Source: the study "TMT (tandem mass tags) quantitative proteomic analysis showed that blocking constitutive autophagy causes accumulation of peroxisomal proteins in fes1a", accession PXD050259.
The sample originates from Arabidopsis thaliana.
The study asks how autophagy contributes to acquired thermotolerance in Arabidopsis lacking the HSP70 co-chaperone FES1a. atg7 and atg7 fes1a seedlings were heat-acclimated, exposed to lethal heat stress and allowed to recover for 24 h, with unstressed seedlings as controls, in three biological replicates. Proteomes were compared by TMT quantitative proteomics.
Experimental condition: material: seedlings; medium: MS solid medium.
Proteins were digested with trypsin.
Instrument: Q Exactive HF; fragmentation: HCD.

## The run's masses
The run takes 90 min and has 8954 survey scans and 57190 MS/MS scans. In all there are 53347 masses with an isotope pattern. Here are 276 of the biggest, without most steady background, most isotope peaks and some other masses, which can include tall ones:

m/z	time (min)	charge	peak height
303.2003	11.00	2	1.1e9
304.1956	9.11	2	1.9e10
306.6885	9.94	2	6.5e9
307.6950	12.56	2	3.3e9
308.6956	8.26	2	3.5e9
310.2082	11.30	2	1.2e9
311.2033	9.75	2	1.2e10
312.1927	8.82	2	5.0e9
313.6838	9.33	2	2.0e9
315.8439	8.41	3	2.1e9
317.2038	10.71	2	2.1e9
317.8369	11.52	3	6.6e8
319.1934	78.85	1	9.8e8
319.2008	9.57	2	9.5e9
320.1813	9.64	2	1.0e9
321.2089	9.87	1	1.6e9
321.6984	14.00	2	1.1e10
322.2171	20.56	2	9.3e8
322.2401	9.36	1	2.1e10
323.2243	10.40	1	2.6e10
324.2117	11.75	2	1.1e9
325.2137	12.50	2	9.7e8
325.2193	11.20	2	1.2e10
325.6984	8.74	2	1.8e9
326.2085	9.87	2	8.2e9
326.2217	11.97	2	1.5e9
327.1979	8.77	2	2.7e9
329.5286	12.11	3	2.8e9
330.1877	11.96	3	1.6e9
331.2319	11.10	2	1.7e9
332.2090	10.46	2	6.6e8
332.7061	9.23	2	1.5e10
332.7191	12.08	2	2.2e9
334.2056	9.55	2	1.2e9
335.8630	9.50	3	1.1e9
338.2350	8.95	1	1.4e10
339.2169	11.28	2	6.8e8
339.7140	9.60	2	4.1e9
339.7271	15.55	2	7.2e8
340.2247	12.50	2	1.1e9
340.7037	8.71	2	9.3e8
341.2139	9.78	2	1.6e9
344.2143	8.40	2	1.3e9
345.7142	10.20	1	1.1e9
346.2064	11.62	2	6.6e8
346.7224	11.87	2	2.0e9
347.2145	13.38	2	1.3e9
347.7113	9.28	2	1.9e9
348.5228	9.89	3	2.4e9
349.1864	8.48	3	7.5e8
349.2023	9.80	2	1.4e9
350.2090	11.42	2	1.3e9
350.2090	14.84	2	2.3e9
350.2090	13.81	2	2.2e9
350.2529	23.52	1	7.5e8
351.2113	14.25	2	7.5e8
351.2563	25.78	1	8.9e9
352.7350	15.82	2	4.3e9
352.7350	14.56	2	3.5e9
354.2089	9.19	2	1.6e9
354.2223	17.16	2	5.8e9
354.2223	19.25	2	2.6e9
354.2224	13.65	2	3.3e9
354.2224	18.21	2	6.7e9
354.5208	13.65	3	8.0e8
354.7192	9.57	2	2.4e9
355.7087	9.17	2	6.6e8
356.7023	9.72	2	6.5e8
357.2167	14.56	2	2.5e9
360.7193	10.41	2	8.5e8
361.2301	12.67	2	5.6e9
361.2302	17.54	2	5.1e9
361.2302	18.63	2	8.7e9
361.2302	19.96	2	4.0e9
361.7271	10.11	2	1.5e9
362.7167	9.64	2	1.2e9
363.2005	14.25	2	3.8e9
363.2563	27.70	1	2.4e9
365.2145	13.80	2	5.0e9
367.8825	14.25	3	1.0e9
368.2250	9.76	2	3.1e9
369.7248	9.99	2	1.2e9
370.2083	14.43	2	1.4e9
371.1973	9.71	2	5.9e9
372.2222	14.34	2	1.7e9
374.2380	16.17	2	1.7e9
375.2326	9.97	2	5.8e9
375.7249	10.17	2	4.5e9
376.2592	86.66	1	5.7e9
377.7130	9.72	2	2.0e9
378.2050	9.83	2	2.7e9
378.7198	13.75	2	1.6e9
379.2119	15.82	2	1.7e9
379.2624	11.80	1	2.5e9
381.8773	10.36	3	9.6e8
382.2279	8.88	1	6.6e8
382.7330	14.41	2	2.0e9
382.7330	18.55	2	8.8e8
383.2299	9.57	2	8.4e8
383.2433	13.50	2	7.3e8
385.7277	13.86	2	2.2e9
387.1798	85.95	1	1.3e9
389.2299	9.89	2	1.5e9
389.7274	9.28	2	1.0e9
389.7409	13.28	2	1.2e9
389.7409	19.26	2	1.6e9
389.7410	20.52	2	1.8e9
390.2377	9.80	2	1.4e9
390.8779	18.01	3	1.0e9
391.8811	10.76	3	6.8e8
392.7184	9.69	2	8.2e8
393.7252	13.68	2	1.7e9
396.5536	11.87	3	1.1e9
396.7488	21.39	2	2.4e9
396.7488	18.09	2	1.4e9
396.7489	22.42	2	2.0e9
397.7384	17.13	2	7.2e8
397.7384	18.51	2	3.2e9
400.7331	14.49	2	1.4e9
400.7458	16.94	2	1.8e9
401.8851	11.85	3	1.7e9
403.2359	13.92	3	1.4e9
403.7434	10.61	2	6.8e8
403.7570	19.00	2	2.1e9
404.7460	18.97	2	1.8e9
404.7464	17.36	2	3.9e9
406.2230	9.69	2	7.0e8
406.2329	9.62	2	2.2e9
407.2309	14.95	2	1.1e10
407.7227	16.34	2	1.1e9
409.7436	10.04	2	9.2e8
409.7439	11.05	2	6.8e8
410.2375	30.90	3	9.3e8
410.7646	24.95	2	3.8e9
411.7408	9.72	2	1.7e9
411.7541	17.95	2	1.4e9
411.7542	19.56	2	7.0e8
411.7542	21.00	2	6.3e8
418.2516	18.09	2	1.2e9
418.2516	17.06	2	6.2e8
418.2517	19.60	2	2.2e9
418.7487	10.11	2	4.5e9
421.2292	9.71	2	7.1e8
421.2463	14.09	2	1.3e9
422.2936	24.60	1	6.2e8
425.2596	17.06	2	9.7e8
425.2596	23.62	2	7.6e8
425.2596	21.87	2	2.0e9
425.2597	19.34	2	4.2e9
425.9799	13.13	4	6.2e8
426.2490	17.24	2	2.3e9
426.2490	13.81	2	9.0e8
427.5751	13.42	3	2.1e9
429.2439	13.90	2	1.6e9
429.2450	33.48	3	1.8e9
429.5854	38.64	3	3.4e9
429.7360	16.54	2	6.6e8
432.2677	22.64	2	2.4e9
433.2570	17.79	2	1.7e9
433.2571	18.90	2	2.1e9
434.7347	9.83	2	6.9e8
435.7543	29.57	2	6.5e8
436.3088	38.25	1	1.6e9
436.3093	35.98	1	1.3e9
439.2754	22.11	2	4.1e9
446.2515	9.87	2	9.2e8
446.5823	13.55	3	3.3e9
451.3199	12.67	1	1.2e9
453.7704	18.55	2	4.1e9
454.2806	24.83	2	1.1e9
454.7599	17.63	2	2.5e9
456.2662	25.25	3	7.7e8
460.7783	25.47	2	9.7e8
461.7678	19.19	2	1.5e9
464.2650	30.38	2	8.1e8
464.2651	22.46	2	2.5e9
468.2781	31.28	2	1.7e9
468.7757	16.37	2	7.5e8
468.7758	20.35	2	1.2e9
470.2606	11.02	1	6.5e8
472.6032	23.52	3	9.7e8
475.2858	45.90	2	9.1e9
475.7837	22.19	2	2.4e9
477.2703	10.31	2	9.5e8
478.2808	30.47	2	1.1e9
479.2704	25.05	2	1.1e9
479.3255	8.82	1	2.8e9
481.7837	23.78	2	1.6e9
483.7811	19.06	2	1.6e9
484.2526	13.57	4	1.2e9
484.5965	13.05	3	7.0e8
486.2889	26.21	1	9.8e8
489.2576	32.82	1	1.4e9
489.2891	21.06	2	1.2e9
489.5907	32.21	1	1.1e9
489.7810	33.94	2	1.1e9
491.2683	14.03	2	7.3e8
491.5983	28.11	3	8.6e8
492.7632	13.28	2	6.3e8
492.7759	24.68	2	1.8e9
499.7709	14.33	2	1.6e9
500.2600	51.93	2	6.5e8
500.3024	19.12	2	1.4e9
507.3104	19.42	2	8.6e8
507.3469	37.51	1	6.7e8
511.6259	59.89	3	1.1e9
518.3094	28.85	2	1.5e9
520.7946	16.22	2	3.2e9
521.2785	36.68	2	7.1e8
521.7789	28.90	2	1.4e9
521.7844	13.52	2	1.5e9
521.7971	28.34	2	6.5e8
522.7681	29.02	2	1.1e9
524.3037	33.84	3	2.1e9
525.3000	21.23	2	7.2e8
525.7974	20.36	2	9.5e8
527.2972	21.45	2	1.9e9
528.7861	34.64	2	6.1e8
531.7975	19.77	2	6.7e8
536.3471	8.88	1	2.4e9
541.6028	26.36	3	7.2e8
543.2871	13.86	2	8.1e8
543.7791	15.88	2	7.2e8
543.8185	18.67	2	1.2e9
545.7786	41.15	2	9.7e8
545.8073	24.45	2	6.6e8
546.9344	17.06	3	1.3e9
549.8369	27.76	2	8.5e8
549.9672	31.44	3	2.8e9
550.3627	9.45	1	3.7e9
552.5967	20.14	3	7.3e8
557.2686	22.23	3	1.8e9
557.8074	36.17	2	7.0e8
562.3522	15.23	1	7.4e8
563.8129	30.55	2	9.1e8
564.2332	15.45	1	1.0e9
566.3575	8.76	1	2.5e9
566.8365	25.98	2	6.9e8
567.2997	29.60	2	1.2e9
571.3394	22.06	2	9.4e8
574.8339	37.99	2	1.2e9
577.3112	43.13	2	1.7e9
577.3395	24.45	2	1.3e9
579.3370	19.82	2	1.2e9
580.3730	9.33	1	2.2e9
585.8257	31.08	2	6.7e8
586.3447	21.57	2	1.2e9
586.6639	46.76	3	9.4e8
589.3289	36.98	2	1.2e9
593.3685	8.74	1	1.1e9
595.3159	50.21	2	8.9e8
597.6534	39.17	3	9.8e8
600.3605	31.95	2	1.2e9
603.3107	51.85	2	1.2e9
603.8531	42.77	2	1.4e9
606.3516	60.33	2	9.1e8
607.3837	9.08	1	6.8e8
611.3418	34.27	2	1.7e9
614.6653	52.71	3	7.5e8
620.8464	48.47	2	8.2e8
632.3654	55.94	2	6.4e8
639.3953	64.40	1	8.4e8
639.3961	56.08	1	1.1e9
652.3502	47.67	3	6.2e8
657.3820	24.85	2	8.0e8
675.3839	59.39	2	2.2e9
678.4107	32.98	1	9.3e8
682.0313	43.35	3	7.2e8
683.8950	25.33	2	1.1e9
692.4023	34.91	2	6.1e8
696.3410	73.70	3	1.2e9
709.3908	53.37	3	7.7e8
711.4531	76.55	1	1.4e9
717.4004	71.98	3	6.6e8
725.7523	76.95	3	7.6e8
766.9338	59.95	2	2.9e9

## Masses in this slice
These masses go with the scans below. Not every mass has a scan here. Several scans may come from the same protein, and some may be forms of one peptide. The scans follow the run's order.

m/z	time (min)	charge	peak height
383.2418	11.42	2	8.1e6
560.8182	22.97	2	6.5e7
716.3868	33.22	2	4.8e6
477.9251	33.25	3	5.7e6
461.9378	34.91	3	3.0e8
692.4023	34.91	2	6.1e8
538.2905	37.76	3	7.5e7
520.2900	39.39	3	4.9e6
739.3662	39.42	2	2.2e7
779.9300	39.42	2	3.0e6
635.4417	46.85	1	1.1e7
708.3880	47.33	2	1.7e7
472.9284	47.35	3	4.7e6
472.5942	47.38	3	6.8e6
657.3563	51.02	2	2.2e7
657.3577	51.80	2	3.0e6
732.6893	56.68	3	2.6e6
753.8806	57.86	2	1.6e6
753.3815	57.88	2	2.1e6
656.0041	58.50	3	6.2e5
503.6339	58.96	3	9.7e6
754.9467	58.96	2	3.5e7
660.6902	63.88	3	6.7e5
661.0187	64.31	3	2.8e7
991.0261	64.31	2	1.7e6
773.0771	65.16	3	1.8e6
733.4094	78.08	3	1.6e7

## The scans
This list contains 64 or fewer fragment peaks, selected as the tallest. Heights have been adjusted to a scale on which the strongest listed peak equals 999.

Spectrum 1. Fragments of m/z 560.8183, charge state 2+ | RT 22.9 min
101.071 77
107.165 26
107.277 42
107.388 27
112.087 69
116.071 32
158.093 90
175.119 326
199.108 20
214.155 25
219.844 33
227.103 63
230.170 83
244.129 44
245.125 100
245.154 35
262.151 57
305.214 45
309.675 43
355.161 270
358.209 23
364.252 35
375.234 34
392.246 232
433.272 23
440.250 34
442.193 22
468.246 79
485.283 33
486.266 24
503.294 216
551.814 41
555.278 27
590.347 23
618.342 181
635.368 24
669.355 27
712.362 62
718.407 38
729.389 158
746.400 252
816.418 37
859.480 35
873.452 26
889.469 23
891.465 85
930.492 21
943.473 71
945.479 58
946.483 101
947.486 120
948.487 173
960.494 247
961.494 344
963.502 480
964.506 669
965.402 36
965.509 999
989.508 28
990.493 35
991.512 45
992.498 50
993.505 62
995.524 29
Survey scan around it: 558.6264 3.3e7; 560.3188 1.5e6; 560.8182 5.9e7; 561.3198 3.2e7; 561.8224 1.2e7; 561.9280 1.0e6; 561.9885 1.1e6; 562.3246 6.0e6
Putative IDs:
1. (tmtpro)-SPEQISR | 99%
Ions assigned:
m/z 101.071: imm(Q)
m/z 112.087: imm(R-NH3)
m/z 158.093: y1-NH3
m/z 175.119: y1
m/z 245.125: y2-NH3
m/z 262.151: y2
m/z 305.214: tag ion
m/z 355.161: internal PEQ
m/z 358.209: y3-NH3
m/z 364.252: a1
m/z 375.234: y3
m/z 392.246: b1
m/z 468.246: internal PEQI
m/z 485.283: y4-H2O
m/z 486.266: y4-NH3
m/z 503.294: y4
m/z 551.814: prec-H2O++
m/z 555.278: internal PEQIS
m/z 590.347: a3
m/z 618.342: b3
m/z 712.362: y6-NH3
m/z 718.407: a4
m/z 729.389: y6
m/z 746.400: b4
m/z 859.480: b5

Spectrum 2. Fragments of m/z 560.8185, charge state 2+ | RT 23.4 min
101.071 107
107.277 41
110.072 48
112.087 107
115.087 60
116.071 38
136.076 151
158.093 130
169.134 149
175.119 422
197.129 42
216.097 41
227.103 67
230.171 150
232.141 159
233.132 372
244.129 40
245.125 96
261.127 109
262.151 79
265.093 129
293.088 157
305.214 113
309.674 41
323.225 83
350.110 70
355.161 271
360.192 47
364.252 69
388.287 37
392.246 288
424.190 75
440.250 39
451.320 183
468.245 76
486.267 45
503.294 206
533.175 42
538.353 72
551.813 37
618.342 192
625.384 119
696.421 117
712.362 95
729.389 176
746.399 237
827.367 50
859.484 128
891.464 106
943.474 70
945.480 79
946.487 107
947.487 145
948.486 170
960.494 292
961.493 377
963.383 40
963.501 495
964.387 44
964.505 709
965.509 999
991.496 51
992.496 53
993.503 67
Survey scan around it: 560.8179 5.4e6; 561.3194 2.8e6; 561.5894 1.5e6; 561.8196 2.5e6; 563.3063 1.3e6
The same precursor as scan 1. Recurring here: scan 1's b1, b3, b4, b5, y1, y2, y4 and y6.
Putative IDs:
1. (tmtpro)-SPEQISR | 98%
Ions assigned:
m/z 101.071: imm(Q)
m/z 112.087: imm(R-NH3)
m/z 158.093: y1-NH3
m/z 175.119: y1
m/z 245.125: y2-NH3
m/z 262.151: y2
m/z 305.214: tag ion
m/z 355.161: internal PEQ
m/z 364.252: a1
m/z 392.246: b1
m/z 468.245: internal PEQI
m/z 486.267: y4-NH3
m/z 503.294: y4
m/z 551.813: prec-H2O++
m/z 618.342: b3
m/z 712.362: y6-NH3
m/z 729.389: y6
m/z 746.399: b4
m/z 859.484: b5

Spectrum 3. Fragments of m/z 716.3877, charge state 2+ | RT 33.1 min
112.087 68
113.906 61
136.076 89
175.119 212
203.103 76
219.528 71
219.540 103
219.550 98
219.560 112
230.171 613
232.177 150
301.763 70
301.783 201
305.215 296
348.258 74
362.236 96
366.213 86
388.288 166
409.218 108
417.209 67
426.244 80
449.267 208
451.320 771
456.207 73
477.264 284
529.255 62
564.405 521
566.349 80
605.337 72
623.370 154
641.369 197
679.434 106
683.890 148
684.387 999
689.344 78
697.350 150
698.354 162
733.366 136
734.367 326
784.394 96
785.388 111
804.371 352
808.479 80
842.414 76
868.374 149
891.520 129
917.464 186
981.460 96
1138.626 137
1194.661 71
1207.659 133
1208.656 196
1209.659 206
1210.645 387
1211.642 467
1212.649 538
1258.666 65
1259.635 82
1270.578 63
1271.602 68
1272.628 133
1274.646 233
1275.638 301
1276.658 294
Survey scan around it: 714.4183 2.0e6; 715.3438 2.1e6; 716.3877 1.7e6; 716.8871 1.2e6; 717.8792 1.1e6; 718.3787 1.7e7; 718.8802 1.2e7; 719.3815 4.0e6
Putative IDs:
1. (tmtpro)-GDM(ox)EDIK(tmtpro) | 99%
Ions assigned:
m/z 305.215: tag ion
m/z 362.236: b1
m/z 449.267: a2
m/z 451.320: y1
m/z 477.264: b2
m/z 564.405: y2
m/z 679.434: y3
m/z 684.387: prec-CH4SO++
m/z 689.344: b4-CH4SO
m/z 804.371: b5-CH4SO
m/z 808.479: y4
m/z 868.374: b5
m/z 891.520: y5-CH4SO
m/z 981.460: b6

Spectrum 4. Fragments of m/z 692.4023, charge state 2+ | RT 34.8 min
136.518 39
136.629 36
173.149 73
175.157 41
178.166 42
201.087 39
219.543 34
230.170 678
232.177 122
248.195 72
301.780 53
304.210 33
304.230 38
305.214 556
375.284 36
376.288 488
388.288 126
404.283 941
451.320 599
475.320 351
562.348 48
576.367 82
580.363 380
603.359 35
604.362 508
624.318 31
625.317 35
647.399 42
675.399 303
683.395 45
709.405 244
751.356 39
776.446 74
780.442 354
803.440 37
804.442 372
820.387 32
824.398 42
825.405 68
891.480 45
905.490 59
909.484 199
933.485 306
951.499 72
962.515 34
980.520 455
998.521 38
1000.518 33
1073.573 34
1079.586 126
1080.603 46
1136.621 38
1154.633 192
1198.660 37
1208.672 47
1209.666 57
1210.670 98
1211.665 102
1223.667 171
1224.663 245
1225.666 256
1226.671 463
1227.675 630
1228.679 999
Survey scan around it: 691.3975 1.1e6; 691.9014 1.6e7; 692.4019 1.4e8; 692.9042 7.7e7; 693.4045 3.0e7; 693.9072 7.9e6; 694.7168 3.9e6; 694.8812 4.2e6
Putative IDs:
1. (tmtpro)-VAEAEEK(tmtpro) | 99%
Ions assigned:
m/z 201.087: internal AE
m/z 305.214: tag ion
m/z 376.288: a1
m/z 404.283: b1
m/z 451.320: y1
m/z 475.320: b2
m/z 562.348: y2-H2O
m/z 576.367: a3
m/z 580.363: y2
m/z 604.362: b3
m/z 675.399: b4
m/z 683.395: prec-H2O++
m/z 709.405: y3
m/z 776.446: a5
m/z 780.442: y4
m/z 804.442: b5
m/z 891.480: y5-H2O
m/z 905.490: a6
m/z 909.484: y5
m/z 933.485: b6
m/z 962.515: y6-H2O
m/z 980.520: y6

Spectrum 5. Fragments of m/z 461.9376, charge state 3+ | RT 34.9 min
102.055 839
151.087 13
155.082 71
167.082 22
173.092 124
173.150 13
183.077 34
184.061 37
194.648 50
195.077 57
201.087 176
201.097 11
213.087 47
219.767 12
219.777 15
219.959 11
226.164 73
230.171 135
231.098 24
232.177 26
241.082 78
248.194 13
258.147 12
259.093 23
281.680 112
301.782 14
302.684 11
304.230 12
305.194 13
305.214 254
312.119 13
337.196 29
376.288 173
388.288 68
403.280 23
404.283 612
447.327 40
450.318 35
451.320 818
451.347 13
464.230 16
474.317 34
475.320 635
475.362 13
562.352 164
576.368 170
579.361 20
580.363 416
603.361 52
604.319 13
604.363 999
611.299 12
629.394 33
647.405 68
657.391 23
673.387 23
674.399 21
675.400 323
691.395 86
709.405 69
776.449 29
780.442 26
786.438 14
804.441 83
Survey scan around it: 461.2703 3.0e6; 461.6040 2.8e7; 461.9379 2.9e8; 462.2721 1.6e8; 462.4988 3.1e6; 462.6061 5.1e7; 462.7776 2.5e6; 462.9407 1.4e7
Same neutral mass as scan 4, at another charge and at about the same time. Recurring here: scan 4's b2, b3, b4, b5, y1, y2, y3 and y4.
Putative IDs:
1. (tmtpro)-VAEAEEK(tmtpro) | 99%
Ions assigned:
m/z 102.055: imm(E)
m/z 173.092: internal AE-CO
m/z 183.077: internal AE-H2O
m/z 201.087: internal AE
m/z 226.164: y1++
m/z 231.098: internal EE-CO
m/z 241.082: internal EE-H2O
m/z 259.093: internal EE
m/z 281.680: y2-H2O++
m/z 305.214: tag ion
m/z 376.288: a1
m/z 404.283: b1
m/z 447.327: a2
m/z 451.320: y1
m/z 475.320: b2
m/z 562.352: y2-H2O
m/z 576.368: a3
m/z 580.363: y2
m/z 604.363: b3
m/z 647.405: a4
m/z 657.391: b4-H2O
m/z 675.400: b4
m/z 691.395: y3-H2O
m/z 709.405: y3
m/z 776.449: a5
m/z 780.442: y4
m/z 786.438: b5-H2O
m/z 804.441: b5

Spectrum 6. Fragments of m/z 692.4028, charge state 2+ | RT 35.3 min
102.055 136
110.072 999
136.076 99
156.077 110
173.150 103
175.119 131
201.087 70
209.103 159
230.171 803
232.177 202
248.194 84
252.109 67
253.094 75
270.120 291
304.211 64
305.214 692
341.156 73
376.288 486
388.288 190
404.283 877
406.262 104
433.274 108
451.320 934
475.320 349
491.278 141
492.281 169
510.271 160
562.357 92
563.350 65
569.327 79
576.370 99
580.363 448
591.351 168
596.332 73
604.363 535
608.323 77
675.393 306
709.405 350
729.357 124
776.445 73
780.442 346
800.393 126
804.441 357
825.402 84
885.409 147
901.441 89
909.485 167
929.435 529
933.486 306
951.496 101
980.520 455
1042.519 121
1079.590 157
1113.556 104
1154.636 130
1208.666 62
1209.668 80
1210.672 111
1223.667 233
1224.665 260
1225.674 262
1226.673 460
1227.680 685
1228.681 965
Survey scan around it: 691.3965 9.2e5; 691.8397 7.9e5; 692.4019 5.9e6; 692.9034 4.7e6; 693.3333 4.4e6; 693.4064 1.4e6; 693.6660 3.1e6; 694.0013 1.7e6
The same neutral mass as scan 5, in a different charge state and at about the same time. Recurring here: that scan's b2, b3, b4, b5, y1, y2, y3 and y4.
Putative IDs:
1. (tmtpro)-VAEAEEK(tmtpro) | 99%
Ions assigned:
m/z 102.055: imm(E)
m/z 305.214: tag ion
m/z 376.288: a1
m/z 404.283: b1
m/z 451.320: y1
m/z 475.320: b2
m/z 562.357: y2-H2O
m/z 576.370: a3
m/z 580.363: y2
m/z 604.363: b3
m/z 675.393: b4
m/z 709.405: y3
m/z 776.445: a5
m/z 780.442: y4
m/z 804.441: b5
m/z 909.485: y5
m/z 933.486: b6
m/z 980.520: y6

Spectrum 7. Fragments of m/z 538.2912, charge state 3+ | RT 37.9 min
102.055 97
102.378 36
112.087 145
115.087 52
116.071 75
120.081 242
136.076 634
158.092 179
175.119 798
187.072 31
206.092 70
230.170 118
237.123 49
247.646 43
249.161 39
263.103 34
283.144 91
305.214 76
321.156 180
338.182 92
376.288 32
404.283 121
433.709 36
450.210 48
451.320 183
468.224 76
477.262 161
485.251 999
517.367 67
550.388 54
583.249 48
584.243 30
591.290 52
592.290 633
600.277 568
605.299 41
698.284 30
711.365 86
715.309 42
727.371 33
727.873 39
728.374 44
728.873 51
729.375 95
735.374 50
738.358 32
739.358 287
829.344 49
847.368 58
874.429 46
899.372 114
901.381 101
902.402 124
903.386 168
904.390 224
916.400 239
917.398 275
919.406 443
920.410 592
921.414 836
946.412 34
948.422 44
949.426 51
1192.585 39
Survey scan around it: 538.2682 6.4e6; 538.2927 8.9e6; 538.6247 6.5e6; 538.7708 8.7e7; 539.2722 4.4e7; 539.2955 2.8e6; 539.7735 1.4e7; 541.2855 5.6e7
Putative IDs:
1. (tmtpro)-VLTEENEYRR | 95%
Ions assigned:
m/z 102.055: imm(E)
m/z 112.087: imm(R-NH3)
m/z 136.076: imm(Y)
m/z 158.092: y1-NH3
m/z 175.119: y1
m/z 247.646: y3++
m/z 305.214: tag ion
m/z 376.288: a1
m/z 404.283: b1
m/z 433.709: y6++
m/z 477.262: y3-NH3
m/z 517.367: b2
m/z 605.299: y9++
m/z 711.365: b9-NH3++

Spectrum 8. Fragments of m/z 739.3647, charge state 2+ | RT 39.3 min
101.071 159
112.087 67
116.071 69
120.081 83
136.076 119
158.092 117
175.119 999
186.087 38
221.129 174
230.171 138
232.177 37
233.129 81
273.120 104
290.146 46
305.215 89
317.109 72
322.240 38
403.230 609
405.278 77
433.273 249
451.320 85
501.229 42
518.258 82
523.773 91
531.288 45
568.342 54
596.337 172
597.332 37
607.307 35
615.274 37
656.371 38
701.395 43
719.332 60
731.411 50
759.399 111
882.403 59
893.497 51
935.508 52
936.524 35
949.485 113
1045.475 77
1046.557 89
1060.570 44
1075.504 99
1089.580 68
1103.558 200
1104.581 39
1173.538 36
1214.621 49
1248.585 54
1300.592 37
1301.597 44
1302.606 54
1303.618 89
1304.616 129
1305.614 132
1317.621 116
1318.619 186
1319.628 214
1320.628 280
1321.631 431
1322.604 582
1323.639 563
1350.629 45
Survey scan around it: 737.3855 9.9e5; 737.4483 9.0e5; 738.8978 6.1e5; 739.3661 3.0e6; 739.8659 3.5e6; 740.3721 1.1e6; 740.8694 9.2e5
Putative IDs:
1. (tmtpro)-QYYSNDLDR | 99%
Ions assigned:
m/z 101.071: imm(Q)
m/z 112.087: imm(R-NH3)
m/z 136.076: imm(Y)
m/z 158.092: y1-NH3
m/z 175.119: y1
m/z 273.120: y2-NH3
m/z 290.146: y2
m/z 305.215: tag ion
m/z 317.109: internal SND
m/z 403.230: y3
m/z 405.278: a1
m/z 433.273: b1
m/z 501.229: y4-NH3
m/z 518.258: y4
m/z 568.342: a2
m/z 596.337: b2
m/z 615.274: y5-NH3
m/z 719.332: y6
m/z 731.411: a3
m/z 759.399: b3
m/z 882.403: y7
m/z 1075.504: b6
m/z 1303.618: b8
m/z 1304.616: b8 isotope
m/z 1305.614: b8 2nd isotope

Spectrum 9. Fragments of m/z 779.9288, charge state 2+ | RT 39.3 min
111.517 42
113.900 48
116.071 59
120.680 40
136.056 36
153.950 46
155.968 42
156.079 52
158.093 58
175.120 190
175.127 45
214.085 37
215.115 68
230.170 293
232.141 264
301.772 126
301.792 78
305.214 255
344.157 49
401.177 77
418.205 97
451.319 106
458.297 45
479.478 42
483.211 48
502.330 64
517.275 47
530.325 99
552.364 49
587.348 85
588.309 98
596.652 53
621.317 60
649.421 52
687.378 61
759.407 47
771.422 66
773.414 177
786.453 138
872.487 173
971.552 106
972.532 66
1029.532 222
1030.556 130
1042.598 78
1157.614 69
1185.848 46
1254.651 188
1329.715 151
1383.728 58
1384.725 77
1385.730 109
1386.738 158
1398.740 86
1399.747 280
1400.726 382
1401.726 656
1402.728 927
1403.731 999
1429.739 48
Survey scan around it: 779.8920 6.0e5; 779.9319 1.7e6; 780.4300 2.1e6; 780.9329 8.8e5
Putative IDs:
1. (tmtpro)-PQGGEVVAVGEGR | 99%
Ions assigned:
m/z 158.093: y1-NH3
m/z 175.120: y1
m/z 215.115: y2-NH3
m/z 232.141: y2
m/z 305.214: tag ion
m/z 344.157: y3-NH3
m/z 401.177: y4-NH3
m/z 418.205: y4
m/z 502.330: a2
m/z 517.275: y5
m/z 530.325: b2
m/z 587.348: b3
m/z 588.309: y6
m/z 687.378: y7
m/z 771.422: prec-NH3++
m/z 773.414: b5
m/z 786.453: y8
m/z 872.487: b6
m/z 971.552: b7
m/z 1029.532: y11
m/z 1042.598: b8
m/z 1384.725: b12
m/z 1385.730: b12 isotope
m/z 1386.738: b12 2nd isotope

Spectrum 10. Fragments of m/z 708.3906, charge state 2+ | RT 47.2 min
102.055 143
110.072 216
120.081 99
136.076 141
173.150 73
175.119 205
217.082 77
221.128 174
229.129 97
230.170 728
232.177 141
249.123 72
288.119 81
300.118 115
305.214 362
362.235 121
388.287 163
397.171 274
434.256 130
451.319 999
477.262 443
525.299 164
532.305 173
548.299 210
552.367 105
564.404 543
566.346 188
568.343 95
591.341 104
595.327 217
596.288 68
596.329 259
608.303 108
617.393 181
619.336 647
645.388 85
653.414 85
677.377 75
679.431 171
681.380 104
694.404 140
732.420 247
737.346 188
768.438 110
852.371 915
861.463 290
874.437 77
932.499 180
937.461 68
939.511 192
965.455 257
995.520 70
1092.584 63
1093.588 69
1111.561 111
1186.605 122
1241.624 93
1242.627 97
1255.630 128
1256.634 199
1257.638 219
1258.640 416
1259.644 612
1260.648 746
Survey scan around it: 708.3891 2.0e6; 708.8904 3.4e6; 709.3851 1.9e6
Against scan 3, the neutral mass is about 15.99 Da lighter. Recurring here: scan 3's b1, b2, y1, y2 and y3. Shifted by that mass: scan 3's b5 to 852.371, b6 to 965.455.
Putative IDs:
1. (tmtpro)-GDMEDIK(tmtpro) | 99%
Ions assigned:
m/z 102.055: imm(E)
m/z 305.214: tag ion
m/z 362.235: b1
m/z 451.319: y1
m/z 477.262: b2
m/z 564.404: y2
m/z 608.303: b3
m/z 679.431: y3
m/z 737.346: b4
m/z 852.371: b5
m/z 937.461: a6
m/z 939.511: y5
m/z 965.455: b6
Another precursor seems to contribute: (tmtpro)-ENAIEAPPSDVQDK(tmtpro), 3+, precursor 707.72. Ions: b2 548.299, y2 566.346, b3 619.336, y3 694.404, b4 732.420, b5 861.463, b6 932.499, y7 1092.584

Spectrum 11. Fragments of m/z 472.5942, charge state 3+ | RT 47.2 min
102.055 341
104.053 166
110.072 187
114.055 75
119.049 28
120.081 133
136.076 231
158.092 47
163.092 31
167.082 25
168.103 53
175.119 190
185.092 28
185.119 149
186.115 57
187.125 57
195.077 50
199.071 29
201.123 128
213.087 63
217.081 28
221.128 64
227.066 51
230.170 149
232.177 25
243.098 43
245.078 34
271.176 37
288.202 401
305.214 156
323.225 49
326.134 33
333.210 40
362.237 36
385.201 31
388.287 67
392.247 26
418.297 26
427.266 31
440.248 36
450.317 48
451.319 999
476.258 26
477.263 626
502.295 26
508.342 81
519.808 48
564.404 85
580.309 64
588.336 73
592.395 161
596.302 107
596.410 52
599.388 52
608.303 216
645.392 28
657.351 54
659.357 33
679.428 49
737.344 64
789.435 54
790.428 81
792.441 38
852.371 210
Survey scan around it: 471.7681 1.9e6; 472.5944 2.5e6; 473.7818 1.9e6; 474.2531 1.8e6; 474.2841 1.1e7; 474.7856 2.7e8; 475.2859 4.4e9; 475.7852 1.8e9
The same neutral mass as scan 10, at another charge and at about the same time. The peaks in common include that scan's b1, b2, b3, b4, b5, y1, y2 and y3.
Putative IDs:
1. (tmtpro)-GDMEDIK(tmtpro) | 99%
Ions assigned:
m/z 102.055: imm(E)
m/z 104.053: imm(M)
m/z 305.214: tag ion
m/z 362.237: b1
m/z 451.319: y1
m/z 477.263: b2
m/z 564.404: y2
m/z 580.309: a3
m/z 608.303: b3
m/z 679.428: y3
m/z 737.344: b4
m/z 852.371: b5

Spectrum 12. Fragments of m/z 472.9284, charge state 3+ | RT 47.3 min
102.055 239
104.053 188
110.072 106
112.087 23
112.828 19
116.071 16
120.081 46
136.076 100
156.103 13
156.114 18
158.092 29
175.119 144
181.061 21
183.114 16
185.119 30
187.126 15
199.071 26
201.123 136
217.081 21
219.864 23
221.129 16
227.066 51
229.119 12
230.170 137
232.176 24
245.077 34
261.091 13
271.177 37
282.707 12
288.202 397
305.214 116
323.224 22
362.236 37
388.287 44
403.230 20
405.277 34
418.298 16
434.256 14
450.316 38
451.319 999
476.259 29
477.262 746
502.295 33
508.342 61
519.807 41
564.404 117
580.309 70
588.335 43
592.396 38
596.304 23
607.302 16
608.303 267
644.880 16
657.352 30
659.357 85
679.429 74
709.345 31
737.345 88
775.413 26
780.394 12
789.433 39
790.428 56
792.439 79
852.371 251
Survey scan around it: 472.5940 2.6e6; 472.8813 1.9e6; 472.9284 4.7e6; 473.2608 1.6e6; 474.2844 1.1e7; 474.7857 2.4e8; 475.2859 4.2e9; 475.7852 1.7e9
Putative IDs:
1. (tmtpro)-GDMEDIK(tmtpro) isolated at M+1 | 99%
Ions assigned:
m/z 102.055: imm(E)
m/z 104.053: imm(M)
m/z 201.123: internal DI-CO
m/z 217.081: internal ED-CO
m/z 227.066: internal ED-H2O
m/z 229.119: internal DI
m/z 245.077: internal ED
m/z 261.091: internal ME
m/z 282.707: y2++
m/z 305.214: tag ion
m/z 362.236: b1
m/z 451.319: y1
m/z 477.262: b2
m/z 564.404: y2
m/z 580.309: a3
m/z 608.303: b3
m/z 679.429: y3
m/z 737.345: b4
m/z 852.371: b5

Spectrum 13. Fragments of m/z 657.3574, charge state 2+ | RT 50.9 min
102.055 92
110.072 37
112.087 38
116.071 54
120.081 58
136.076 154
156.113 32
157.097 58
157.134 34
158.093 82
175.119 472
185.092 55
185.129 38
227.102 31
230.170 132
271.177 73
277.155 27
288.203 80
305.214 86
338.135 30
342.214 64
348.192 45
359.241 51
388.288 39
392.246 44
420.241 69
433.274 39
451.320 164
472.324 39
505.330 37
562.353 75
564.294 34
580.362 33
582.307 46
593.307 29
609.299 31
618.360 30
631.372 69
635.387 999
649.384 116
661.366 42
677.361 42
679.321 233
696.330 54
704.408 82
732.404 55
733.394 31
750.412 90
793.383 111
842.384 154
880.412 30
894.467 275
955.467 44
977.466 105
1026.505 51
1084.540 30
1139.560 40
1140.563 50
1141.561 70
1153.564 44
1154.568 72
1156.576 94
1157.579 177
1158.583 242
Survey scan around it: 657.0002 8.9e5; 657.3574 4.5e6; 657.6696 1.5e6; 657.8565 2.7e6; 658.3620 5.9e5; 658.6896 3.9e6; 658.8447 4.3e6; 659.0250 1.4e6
Putative IDs:
1. (tmtpro)-DGSN(deam)YIALR | 99%
Ions assigned:
m/z 112.087: imm(R-NH3)
m/z 136.076: imm(Y)
m/z 157.134: internal IA-CO
m/z 158.093: y1-NH3
m/z 175.119: y1
m/z 185.129: internal IA
m/z 271.177: y2-NH3
m/z 277.155: internal YI
m/z 288.203: y2
m/z 305.214: tag ion
m/z 342.214: y3-NH3
m/z 348.192: internal YIA
m/z 359.241: y3
m/z 392.246: a1
m/z 420.241: b1
m/z 472.324: y4
m/z 564.294: b3
m/z 618.360: y5-NH3
m/z 635.387: y5
m/z 679.321: b4
m/z 733.394: y6-NH3
m/z 750.412: y6
m/z 842.384: b5
m/z 894.467: y8
m/z 955.467: b6
m/z 1026.505: b7

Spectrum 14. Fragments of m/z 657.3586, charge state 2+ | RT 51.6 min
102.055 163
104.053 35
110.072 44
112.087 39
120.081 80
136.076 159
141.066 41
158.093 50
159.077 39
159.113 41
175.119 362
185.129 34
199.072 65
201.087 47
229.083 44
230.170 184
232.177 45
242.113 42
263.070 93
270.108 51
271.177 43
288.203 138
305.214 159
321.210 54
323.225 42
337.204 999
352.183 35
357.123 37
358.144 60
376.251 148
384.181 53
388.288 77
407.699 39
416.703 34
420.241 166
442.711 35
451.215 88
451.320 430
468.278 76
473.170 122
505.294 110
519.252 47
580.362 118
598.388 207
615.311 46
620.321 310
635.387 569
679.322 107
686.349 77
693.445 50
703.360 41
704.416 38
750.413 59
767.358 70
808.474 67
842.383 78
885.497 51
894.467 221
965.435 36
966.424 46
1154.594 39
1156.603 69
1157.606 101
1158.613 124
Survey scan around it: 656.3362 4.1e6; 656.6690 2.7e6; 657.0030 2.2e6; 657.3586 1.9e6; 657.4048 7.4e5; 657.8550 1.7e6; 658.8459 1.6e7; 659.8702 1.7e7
Same precursor as scan 13. Recurring here: that scan's b1, b4, b5, y1, y2, y5, y6 and y8.
Putative IDs:
1. (tmtpro)-DGSN(deam)YIALR | 99%
Ions assigned:
m/z 112.087: imm(R-NH3)
m/z 136.076: imm(Y)
m/z 158.093: y1-NH3
m/z 175.119: y1
m/z 271.177: y2-NH3
m/z 288.203: y2
m/z 305.214: tag ion
m/z 420.241: b1
m/z 635.387: y5
m/z 679.322: b4
m/z 750.413: y6
m/z 842.383: b5
m/z 894.467: y8

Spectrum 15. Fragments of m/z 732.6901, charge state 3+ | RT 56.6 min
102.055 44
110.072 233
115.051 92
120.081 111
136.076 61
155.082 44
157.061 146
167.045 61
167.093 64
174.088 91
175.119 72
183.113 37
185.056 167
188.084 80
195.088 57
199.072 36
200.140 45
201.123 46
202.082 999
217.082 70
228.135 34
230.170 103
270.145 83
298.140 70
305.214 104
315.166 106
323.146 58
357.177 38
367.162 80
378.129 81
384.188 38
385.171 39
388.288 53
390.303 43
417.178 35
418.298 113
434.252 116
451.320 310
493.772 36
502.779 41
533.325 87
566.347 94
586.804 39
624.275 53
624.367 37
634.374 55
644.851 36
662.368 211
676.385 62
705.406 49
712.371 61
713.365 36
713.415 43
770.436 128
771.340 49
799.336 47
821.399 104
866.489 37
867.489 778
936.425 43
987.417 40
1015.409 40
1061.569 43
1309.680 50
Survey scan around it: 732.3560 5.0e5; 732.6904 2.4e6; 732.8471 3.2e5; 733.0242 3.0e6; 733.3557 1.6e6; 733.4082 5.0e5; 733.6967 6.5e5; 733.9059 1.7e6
Putative IDs:
1. SNLSEFDDVQGHPGFDK(tmtpro) | 99%
Ions assigned:
m/z 102.055: imm(E)
m/z 110.072: imm(H)
m/z 120.081: imm(F)
m/z 155.082: internal PG
m/z 167.093: internal GH-CO
m/z 174.088: a2
m/z 183.113: internal LS-H2O
m/z 185.056: b2-NH3
m/z 195.088: internal GH
m/z 199.072: internal SE-H2O
m/z 200.140: internal NL-CO
m/z 201.123: internal LS
m/z 202.082: b2
m/z 217.082: internal SE
m/z 228.135: internal NL
m/z 298.140: b3-NH3
m/z 305.214: tag ion
m/z 315.166: b3
m/z 323.146: internal QGH
m/z 378.129: internal FDD
m/z 384.188: b4-H2O
m/z 385.171: b4-NH3
m/z 417.178: internal PGFD
m/z 434.252: y5++
m/z 451.320: y1
m/z 493.772: y6-H2O++
m/z 502.779: y6++
m/z 566.347: y2
m/z 586.804: y8-NH3++
m/z 644.851: y9++
m/z 713.415: y3
m/z 770.436: y4
m/z 867.489: y5
m/z 1061.569: y7

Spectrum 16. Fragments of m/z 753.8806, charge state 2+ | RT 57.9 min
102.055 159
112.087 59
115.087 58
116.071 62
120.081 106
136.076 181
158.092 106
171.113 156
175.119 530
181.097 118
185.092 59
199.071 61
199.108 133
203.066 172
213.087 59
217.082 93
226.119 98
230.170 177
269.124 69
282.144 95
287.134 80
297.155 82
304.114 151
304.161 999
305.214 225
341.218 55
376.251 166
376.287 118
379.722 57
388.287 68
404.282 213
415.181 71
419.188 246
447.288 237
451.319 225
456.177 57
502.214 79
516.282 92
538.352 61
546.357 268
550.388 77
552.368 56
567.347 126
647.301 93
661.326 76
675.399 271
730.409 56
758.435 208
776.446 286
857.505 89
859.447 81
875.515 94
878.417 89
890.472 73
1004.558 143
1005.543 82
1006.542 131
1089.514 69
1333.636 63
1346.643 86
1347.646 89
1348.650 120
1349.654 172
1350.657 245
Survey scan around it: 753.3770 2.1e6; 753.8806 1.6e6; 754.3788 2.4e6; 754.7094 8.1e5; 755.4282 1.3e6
Putative IDs:
1. (tmtpro)-VYYELDDER isolated at M+1 | 99%
Ions assigned:
m/z 102.055: imm(E)
m/z 112.087: imm(R-NH3)
m/z 136.076: imm(Y)
m/z 158.092: y1-NH3
m/z 175.119: y1
m/z 287.134: y2-NH3
m/z 304.161: y2
m/z 305.214: tag ion
m/z 376.287: a1
m/z 404.282: b1
m/z 419.188: y3
m/z 456.177: internal YYE
m/z 567.347: b2
m/z 647.301: y5
m/z 730.409: b3
m/z 859.447: b4

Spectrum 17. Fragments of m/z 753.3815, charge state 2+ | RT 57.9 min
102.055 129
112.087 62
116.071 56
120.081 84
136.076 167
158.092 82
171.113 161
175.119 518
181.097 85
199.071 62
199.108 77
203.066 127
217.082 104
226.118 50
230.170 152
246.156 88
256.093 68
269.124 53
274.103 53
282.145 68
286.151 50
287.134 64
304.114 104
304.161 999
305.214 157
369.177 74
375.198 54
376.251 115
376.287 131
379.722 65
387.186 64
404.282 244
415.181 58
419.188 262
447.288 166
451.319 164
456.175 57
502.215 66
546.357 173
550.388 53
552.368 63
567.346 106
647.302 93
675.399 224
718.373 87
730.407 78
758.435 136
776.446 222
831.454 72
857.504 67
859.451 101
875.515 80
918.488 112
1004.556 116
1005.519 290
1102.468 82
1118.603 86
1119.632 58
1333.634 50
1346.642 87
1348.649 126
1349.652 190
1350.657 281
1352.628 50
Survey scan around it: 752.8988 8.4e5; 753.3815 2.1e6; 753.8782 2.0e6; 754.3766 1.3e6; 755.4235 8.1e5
Putative IDs:
1. (tmtpro)-VYYELDDER | 90%
Ions assigned:
m/z 102.055: imm(E)
m/z 112.087: imm(R-NH3)
m/z 136.076: imm(Y)
m/z 158.092: y1-NH3
m/z 175.119: y1
m/z 286.151: y2-H2O
m/z 287.134: y2-NH3
m/z 304.161: y2
m/z 305.214: tag ion
m/z 376.287: a1
m/z 404.282: b1
m/z 419.188: y3
m/z 456.175: internal YYE
m/z 567.346: b2
m/z 647.302: y5
m/z 730.407: b3
m/z 831.454: a4
m/z 859.451: b4
m/z 1102.468: y8

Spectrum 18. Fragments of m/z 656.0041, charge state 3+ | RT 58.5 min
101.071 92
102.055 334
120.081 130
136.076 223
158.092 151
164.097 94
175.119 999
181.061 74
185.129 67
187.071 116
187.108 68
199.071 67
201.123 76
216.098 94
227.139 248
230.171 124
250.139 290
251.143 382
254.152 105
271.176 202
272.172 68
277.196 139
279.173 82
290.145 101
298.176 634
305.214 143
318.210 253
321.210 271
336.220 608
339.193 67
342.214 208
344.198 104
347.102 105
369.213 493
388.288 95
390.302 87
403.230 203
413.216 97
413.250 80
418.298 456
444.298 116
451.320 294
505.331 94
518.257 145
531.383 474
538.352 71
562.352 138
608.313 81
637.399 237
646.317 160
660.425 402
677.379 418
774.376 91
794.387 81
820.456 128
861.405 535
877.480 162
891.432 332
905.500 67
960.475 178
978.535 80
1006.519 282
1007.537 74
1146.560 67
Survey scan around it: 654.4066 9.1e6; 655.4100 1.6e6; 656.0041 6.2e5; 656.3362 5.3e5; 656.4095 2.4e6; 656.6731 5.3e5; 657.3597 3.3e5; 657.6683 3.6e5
Putative IDs:
1. (tmtpro)-LLEC(cam)GEVSQQDIDR | 99%
Ions assigned:
m/z 101.071: imm(Q)
m/z 102.055: imm(E)
m/z 158.092: y1-NH3
m/z 175.119: y1
m/z 290.145: y2
m/z 305.214: tag ion
m/z 347.102: internal EC(cam)G
m/z 390.302: a1
m/z 403.230: y3
m/z 418.298: b1
m/z 518.257: y4
m/z 531.383: b2
m/z 646.317: y5
m/z 660.425: b3
m/z 774.376: y6
m/z 820.456: b4
m/z 861.405: y7
m/z 877.480: b5
m/z 960.475: y8
m/z 1006.519: b6

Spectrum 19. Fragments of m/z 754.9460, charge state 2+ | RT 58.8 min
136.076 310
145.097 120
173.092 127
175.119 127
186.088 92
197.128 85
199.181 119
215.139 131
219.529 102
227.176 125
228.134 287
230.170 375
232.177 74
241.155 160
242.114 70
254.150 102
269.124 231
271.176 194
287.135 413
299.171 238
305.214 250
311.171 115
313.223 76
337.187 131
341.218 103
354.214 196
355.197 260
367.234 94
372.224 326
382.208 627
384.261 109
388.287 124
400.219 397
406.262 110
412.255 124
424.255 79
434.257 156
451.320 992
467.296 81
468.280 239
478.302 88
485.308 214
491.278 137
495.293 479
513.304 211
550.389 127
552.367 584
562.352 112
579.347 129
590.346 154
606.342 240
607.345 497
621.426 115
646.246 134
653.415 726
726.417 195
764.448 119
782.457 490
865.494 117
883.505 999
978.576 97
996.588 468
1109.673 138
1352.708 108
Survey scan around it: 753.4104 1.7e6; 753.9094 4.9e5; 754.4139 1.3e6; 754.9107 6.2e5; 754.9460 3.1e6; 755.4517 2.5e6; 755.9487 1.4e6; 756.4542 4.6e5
Putative IDs:
1. TAGGLLLTETTK(tmtpro) | 99%
Ions assigned:
m/z 145.097: a2
m/z 173.092: b2
m/z 186.088: internal AGG
m/z 197.128: internal LT-H2O
m/z 199.181: internal LL-CO
m/z 215.139: internal LT
m/z 227.176: internal LL
m/z 228.134: internal GGL
m/z 269.124: b4-H2O
m/z 287.135: b4
m/z 299.171: internal AGGL
m/z 305.214: tag ion
m/z 341.218: internal GGLL
m/z 372.224: a5
m/z 382.208: b5-H2O
m/z 400.219: b5
m/z 451.320: y1
m/z 485.308: a6
m/z 495.293: b6-H2O
m/z 513.304: b6
m/z 552.367: y2
m/z 653.415: y3
m/z 764.448: y4-H2O
m/z 782.457: y4
m/z 865.494: y5-H2O
m/z 883.505: y5
m/z 978.576: y6-H2O
m/z 996.588: y6
m/z 1109.673: y7

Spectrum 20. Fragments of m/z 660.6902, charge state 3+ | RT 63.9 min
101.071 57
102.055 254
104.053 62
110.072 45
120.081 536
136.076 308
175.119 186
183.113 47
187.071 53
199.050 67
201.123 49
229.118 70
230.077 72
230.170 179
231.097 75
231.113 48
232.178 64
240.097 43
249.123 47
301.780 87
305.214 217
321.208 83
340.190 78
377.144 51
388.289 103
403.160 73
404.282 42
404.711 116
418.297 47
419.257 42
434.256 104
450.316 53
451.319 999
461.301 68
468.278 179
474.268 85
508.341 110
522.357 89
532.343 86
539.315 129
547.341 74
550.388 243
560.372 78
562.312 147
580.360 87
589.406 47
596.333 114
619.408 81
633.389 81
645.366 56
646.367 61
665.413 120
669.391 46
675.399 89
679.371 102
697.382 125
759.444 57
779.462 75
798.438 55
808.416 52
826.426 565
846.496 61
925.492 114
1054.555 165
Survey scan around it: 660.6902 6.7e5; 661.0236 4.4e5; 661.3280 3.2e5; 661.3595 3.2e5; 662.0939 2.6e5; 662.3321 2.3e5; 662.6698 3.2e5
Putative IDs:
1. (tmtpro)-YAGTEVEFNDVK(tmtpro) | 99%
Ions assigned:
m/z 102.055: imm(E)
m/z 120.081: imm(F)
m/z 136.076: imm(Y)
m/z 201.123: internal EV-CO
m/z 229.118: internal EV
m/z 230.077: internal ND
m/z 231.097: internal TE
m/z 305.214: tag ion
m/z 377.144: internal FND
m/z 451.319: y1
m/z 468.278: b1
m/z 539.315: b2
m/z 550.388: y2
m/z 596.333: b3
m/z 665.413: y3
m/z 669.391: a4
m/z 679.371: b4-H2O
m/z 697.382: b4
m/z 779.462: y4
m/z 808.416: b5-H2O
m/z 826.426: b5
m/z 925.492: b6

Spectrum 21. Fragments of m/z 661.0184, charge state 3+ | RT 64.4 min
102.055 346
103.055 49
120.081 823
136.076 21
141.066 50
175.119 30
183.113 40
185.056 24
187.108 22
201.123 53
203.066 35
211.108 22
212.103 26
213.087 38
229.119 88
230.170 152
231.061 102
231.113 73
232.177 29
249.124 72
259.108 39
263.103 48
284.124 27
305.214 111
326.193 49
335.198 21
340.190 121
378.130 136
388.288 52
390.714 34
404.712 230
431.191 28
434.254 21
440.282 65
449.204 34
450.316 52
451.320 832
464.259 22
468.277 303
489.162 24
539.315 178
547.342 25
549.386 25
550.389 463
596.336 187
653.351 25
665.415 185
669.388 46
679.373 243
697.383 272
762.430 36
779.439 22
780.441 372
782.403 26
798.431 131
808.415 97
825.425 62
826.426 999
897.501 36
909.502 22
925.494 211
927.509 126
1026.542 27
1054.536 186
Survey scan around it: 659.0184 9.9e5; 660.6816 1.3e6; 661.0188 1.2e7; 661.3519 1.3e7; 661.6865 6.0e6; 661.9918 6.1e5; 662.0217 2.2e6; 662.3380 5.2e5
Compared with scan 20, this peptide measures about 0.98 Da heavier. Recurring here: scan 20's b2, b3, b4, b5, b6, y1, y2 and y3. Shifted by that mass: that scan's y4 to 780.441.
Putative IDs:
1. (tmtpro)-YAGTEVEFN(deam)DVK(tmtpro) | 90%
Ions assigned:
m/z 102.055: imm(E)
m/z 120.081: imm(F)
m/z 136.076: imm(Y)
m/z 201.123: internal EV-CO
m/z 203.066: internal N(deam)D-CO
m/z 211.108: internal EV-H2O
m/z 229.119: internal EV
m/z 231.061: internal N(deam)D
m/z 263.103: internal FN(deam)
m/z 305.214: tag ion
m/z 378.130: internal FN(deam)D
m/z 440.282: a1
m/z 451.320: y1
m/z 464.259: y5++
m/z 468.277: b1
m/z 539.315: b2
m/z 550.389: y2
m/z 596.336: b3
m/z 665.415: y3
m/z 669.388: a4
m/z 679.373: b4-H2O
m/z 697.383: b4
m/z 762.430: y4-H2O
m/z 780.441: y4
m/z 798.431: a5
m/z 808.415: b5-H2O
m/z 826.426: b5
m/z 897.501: a6
m/z 909.502: y5-H2O
m/z 925.494: b6
m/z 927.509: y5
m/z 1026.542: a7
m/z 1054.536: b7

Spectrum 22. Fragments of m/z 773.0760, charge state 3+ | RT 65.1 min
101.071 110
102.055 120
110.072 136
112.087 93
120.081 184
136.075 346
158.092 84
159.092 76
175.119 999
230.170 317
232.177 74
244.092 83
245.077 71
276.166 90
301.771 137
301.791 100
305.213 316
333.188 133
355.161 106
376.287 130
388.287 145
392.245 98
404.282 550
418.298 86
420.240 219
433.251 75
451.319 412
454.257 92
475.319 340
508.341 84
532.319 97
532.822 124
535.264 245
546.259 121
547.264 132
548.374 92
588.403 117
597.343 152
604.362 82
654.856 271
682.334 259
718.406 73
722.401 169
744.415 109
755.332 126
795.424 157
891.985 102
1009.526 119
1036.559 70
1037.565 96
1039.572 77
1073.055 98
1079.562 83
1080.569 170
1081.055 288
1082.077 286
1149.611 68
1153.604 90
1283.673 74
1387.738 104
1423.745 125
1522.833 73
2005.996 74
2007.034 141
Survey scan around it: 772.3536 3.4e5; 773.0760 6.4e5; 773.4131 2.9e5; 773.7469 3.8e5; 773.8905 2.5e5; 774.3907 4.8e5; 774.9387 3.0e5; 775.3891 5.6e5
Putative IDs:
1. (tmtpro)-DDFIVDDEGLK(tmtpro)ETGR | 98%
Ions assigned:
m/z 102.055: imm(E)
m/z 112.087: imm(R-NH3)
m/z 120.081: imm(F)
m/z 158.092: y1-NH3
m/z 175.119: y1
m/z 305.213: tag ion
m/z 333.188: y3
m/z 392.245: a1
m/z 420.240: b1
m/z 532.822: y7++
m/z 535.264: b2
m/z 597.343: y8++
m/z 654.856: y9++
m/z 682.334: b3
m/z 795.424: b4
m/z 891.985: y13++
m/z 1009.526: b6
m/z 1423.745: y10

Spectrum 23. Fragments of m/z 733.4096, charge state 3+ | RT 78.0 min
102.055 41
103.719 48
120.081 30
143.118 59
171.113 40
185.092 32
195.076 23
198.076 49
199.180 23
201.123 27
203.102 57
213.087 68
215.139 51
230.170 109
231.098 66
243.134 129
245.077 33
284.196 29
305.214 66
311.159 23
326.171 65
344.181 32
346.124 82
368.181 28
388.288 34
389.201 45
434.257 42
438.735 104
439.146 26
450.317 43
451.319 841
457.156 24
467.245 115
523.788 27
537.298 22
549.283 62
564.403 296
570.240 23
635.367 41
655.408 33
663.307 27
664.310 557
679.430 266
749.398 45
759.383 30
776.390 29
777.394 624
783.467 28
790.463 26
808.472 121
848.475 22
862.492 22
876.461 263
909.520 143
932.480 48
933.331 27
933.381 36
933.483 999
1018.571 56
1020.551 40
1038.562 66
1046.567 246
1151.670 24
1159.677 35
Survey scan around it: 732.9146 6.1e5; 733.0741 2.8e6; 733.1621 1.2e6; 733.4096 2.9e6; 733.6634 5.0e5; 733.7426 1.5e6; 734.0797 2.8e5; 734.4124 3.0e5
Putative IDs:
1. (tmtpro)-EDDIVGILETEDIK(tmtpro) isolated at M+1 | 99%
Ions assigned:
m/z 102.055: imm(E)
m/z 143.118: internal GI-CO
m/z 171.113: internal GI
m/z 203.102: internal ET-CO
m/z 213.087: internal ET-H2O
m/z 215.139: internal LE-CO
m/z 231.098: internal ET
m/z 243.134: internal LE
m/z 245.077: internal ED
m/z 284.196: internal GIL
m/z 305.214: tag ion
m/z 326.171: internal LET-H2O
m/z 344.181: internal LET
m/z 346.124: internal TED
m/z 434.257: b1
m/z 451.319: y1
m/z 549.283: b2
m/z 564.403: y2
m/z 664.310: b3
m/z 679.430: y3
m/z 749.398: a4
m/z 759.383: b4-H2O
m/z 777.394: b4
m/z 790.463: y4-H2O
m/z 808.472: y4
m/z 876.461: b5
m/z 909.520: y5
m/z 933.483: b6
m/z 1018.571: a7
m/z 1020.551: y6-H2O
m/z 1038.562: y6
m/z 1046.567: b7

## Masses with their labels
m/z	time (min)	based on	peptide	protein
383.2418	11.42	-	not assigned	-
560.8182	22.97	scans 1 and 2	(tmtpro)-SPEQISR	2-oxoglutarate dehydrogenase, mitochondrial (F4IWV2)
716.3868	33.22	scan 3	(tmtpro)-GDM(ox)EDIK(tmtpro)	2-oxoglutarate dehydrogenase, mitochondrial (F4IWV2)
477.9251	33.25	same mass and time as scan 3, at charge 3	(tmtpro)-GDM(ox)EDIK(tmtpro)	2-oxoglutarate dehydrogenase, mitochondrial (F4IWV2)
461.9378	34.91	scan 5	(tmtpro)-VAEAEEK(tmtpro)	CPN20
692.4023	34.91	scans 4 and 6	(tmtpro)-VAEAEEK(tmtpro)	CPN20
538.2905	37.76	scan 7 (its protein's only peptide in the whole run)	(tmtpro)-VLTEENEYRR	CHC1 (rests on one peptide)
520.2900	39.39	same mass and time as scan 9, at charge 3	(tmtpro)-PQGGEVVAVGEGR	CPN20
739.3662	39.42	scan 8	(tmtpro)-QYYSNDLDR	2-oxoglutarate dehydrogenase, mitochondrial (F4IWV2)
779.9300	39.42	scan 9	(tmtpro)-PQGGEVVAVGEGR	CPN20
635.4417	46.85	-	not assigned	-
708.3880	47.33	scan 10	(tmtpro)-GDMEDIK(tmtpro)	2-oxoglutarate dehydrogenase, mitochondrial (F4IWV2)
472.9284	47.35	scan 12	(tmtpro)-GDMEDIK(tmtpro) isolated at M+1	2-oxoglutarate dehydrogenase, mitochondrial (F4IWV2)
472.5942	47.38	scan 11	(tmtpro)-GDMEDIK(tmtpro)	2-oxoglutarate dehydrogenase, mitochondrial (F4IWV2)
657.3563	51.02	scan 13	(tmtpro)-DGSN(deam)YIALR	CPN20
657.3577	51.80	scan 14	(tmtpro)-DGSN(deam)YIALR	CPN20
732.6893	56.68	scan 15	SNLSEFDDVQGHPGFDK(tmtpro)	2-oxoglutarate dehydrogenase, mitochondrial (F4IWV2)
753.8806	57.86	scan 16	(tmtpro)-VYYELDDER isolated at M+1	2-oxoglutarate dehydrogenase, mitochondrial (F4IWV2)
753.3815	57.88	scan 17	(tmtpro)-VYYELDDER	2-oxoglutarate dehydrogenase, mitochondrial (F4IWV2)
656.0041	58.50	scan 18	(tmtpro)-LLEC(cam)GEVSQQDIDR	2-oxoglutarate dehydrogenase, mitochondrial (F4IWV2)
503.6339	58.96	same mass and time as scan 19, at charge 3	TAGGLLLTETTK(tmtpro)	CPN20
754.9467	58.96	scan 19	TAGGLLLTETTK(tmtpro)	CPN20
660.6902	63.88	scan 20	(tmtpro)-YAGTEVEFNDVK(tmtpro)	CPN20
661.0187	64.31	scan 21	(tmtpro)-YAGTEVEFN(deam)DVK(tmtpro)	CPN20
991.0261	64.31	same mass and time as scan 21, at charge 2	(tmtpro)-YAGTEVEFN(deam)DVK(tmtpro)	CPN20
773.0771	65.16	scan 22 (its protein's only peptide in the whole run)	(tmtpro)-DDFIVDDEGLK(tmtpro)ETGR	hypothetical protein (A0A7G2FBZ2) (rests on one peptide)
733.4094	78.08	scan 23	(tmtpro)-EDDIVGILETEDIK(tmtpro) isolated at M+1	CPN20

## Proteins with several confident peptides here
- Scans 1, 2, 3, 8, 10, 11, 12, 15, 16, 17 and 18: 6 peptides of 2-oxoglutarate dehydrogenase, mitochondrial (At3g55410, F4IWV2). These scans cover residues 380-388, 532-545, 581-587, 853-869, 901-909 and 975-981 of its 1017 residues.
- Scans 4, 5, 6, 9, 13, 14, 19, 20, 21 and 23: 6 peptides of 20 kDa chaperonin, chloroplastic (CPN20, O65282). These scans cover residues 94-106, 128-139, 145-158, 171-189 and 236-244 of its 253 residues.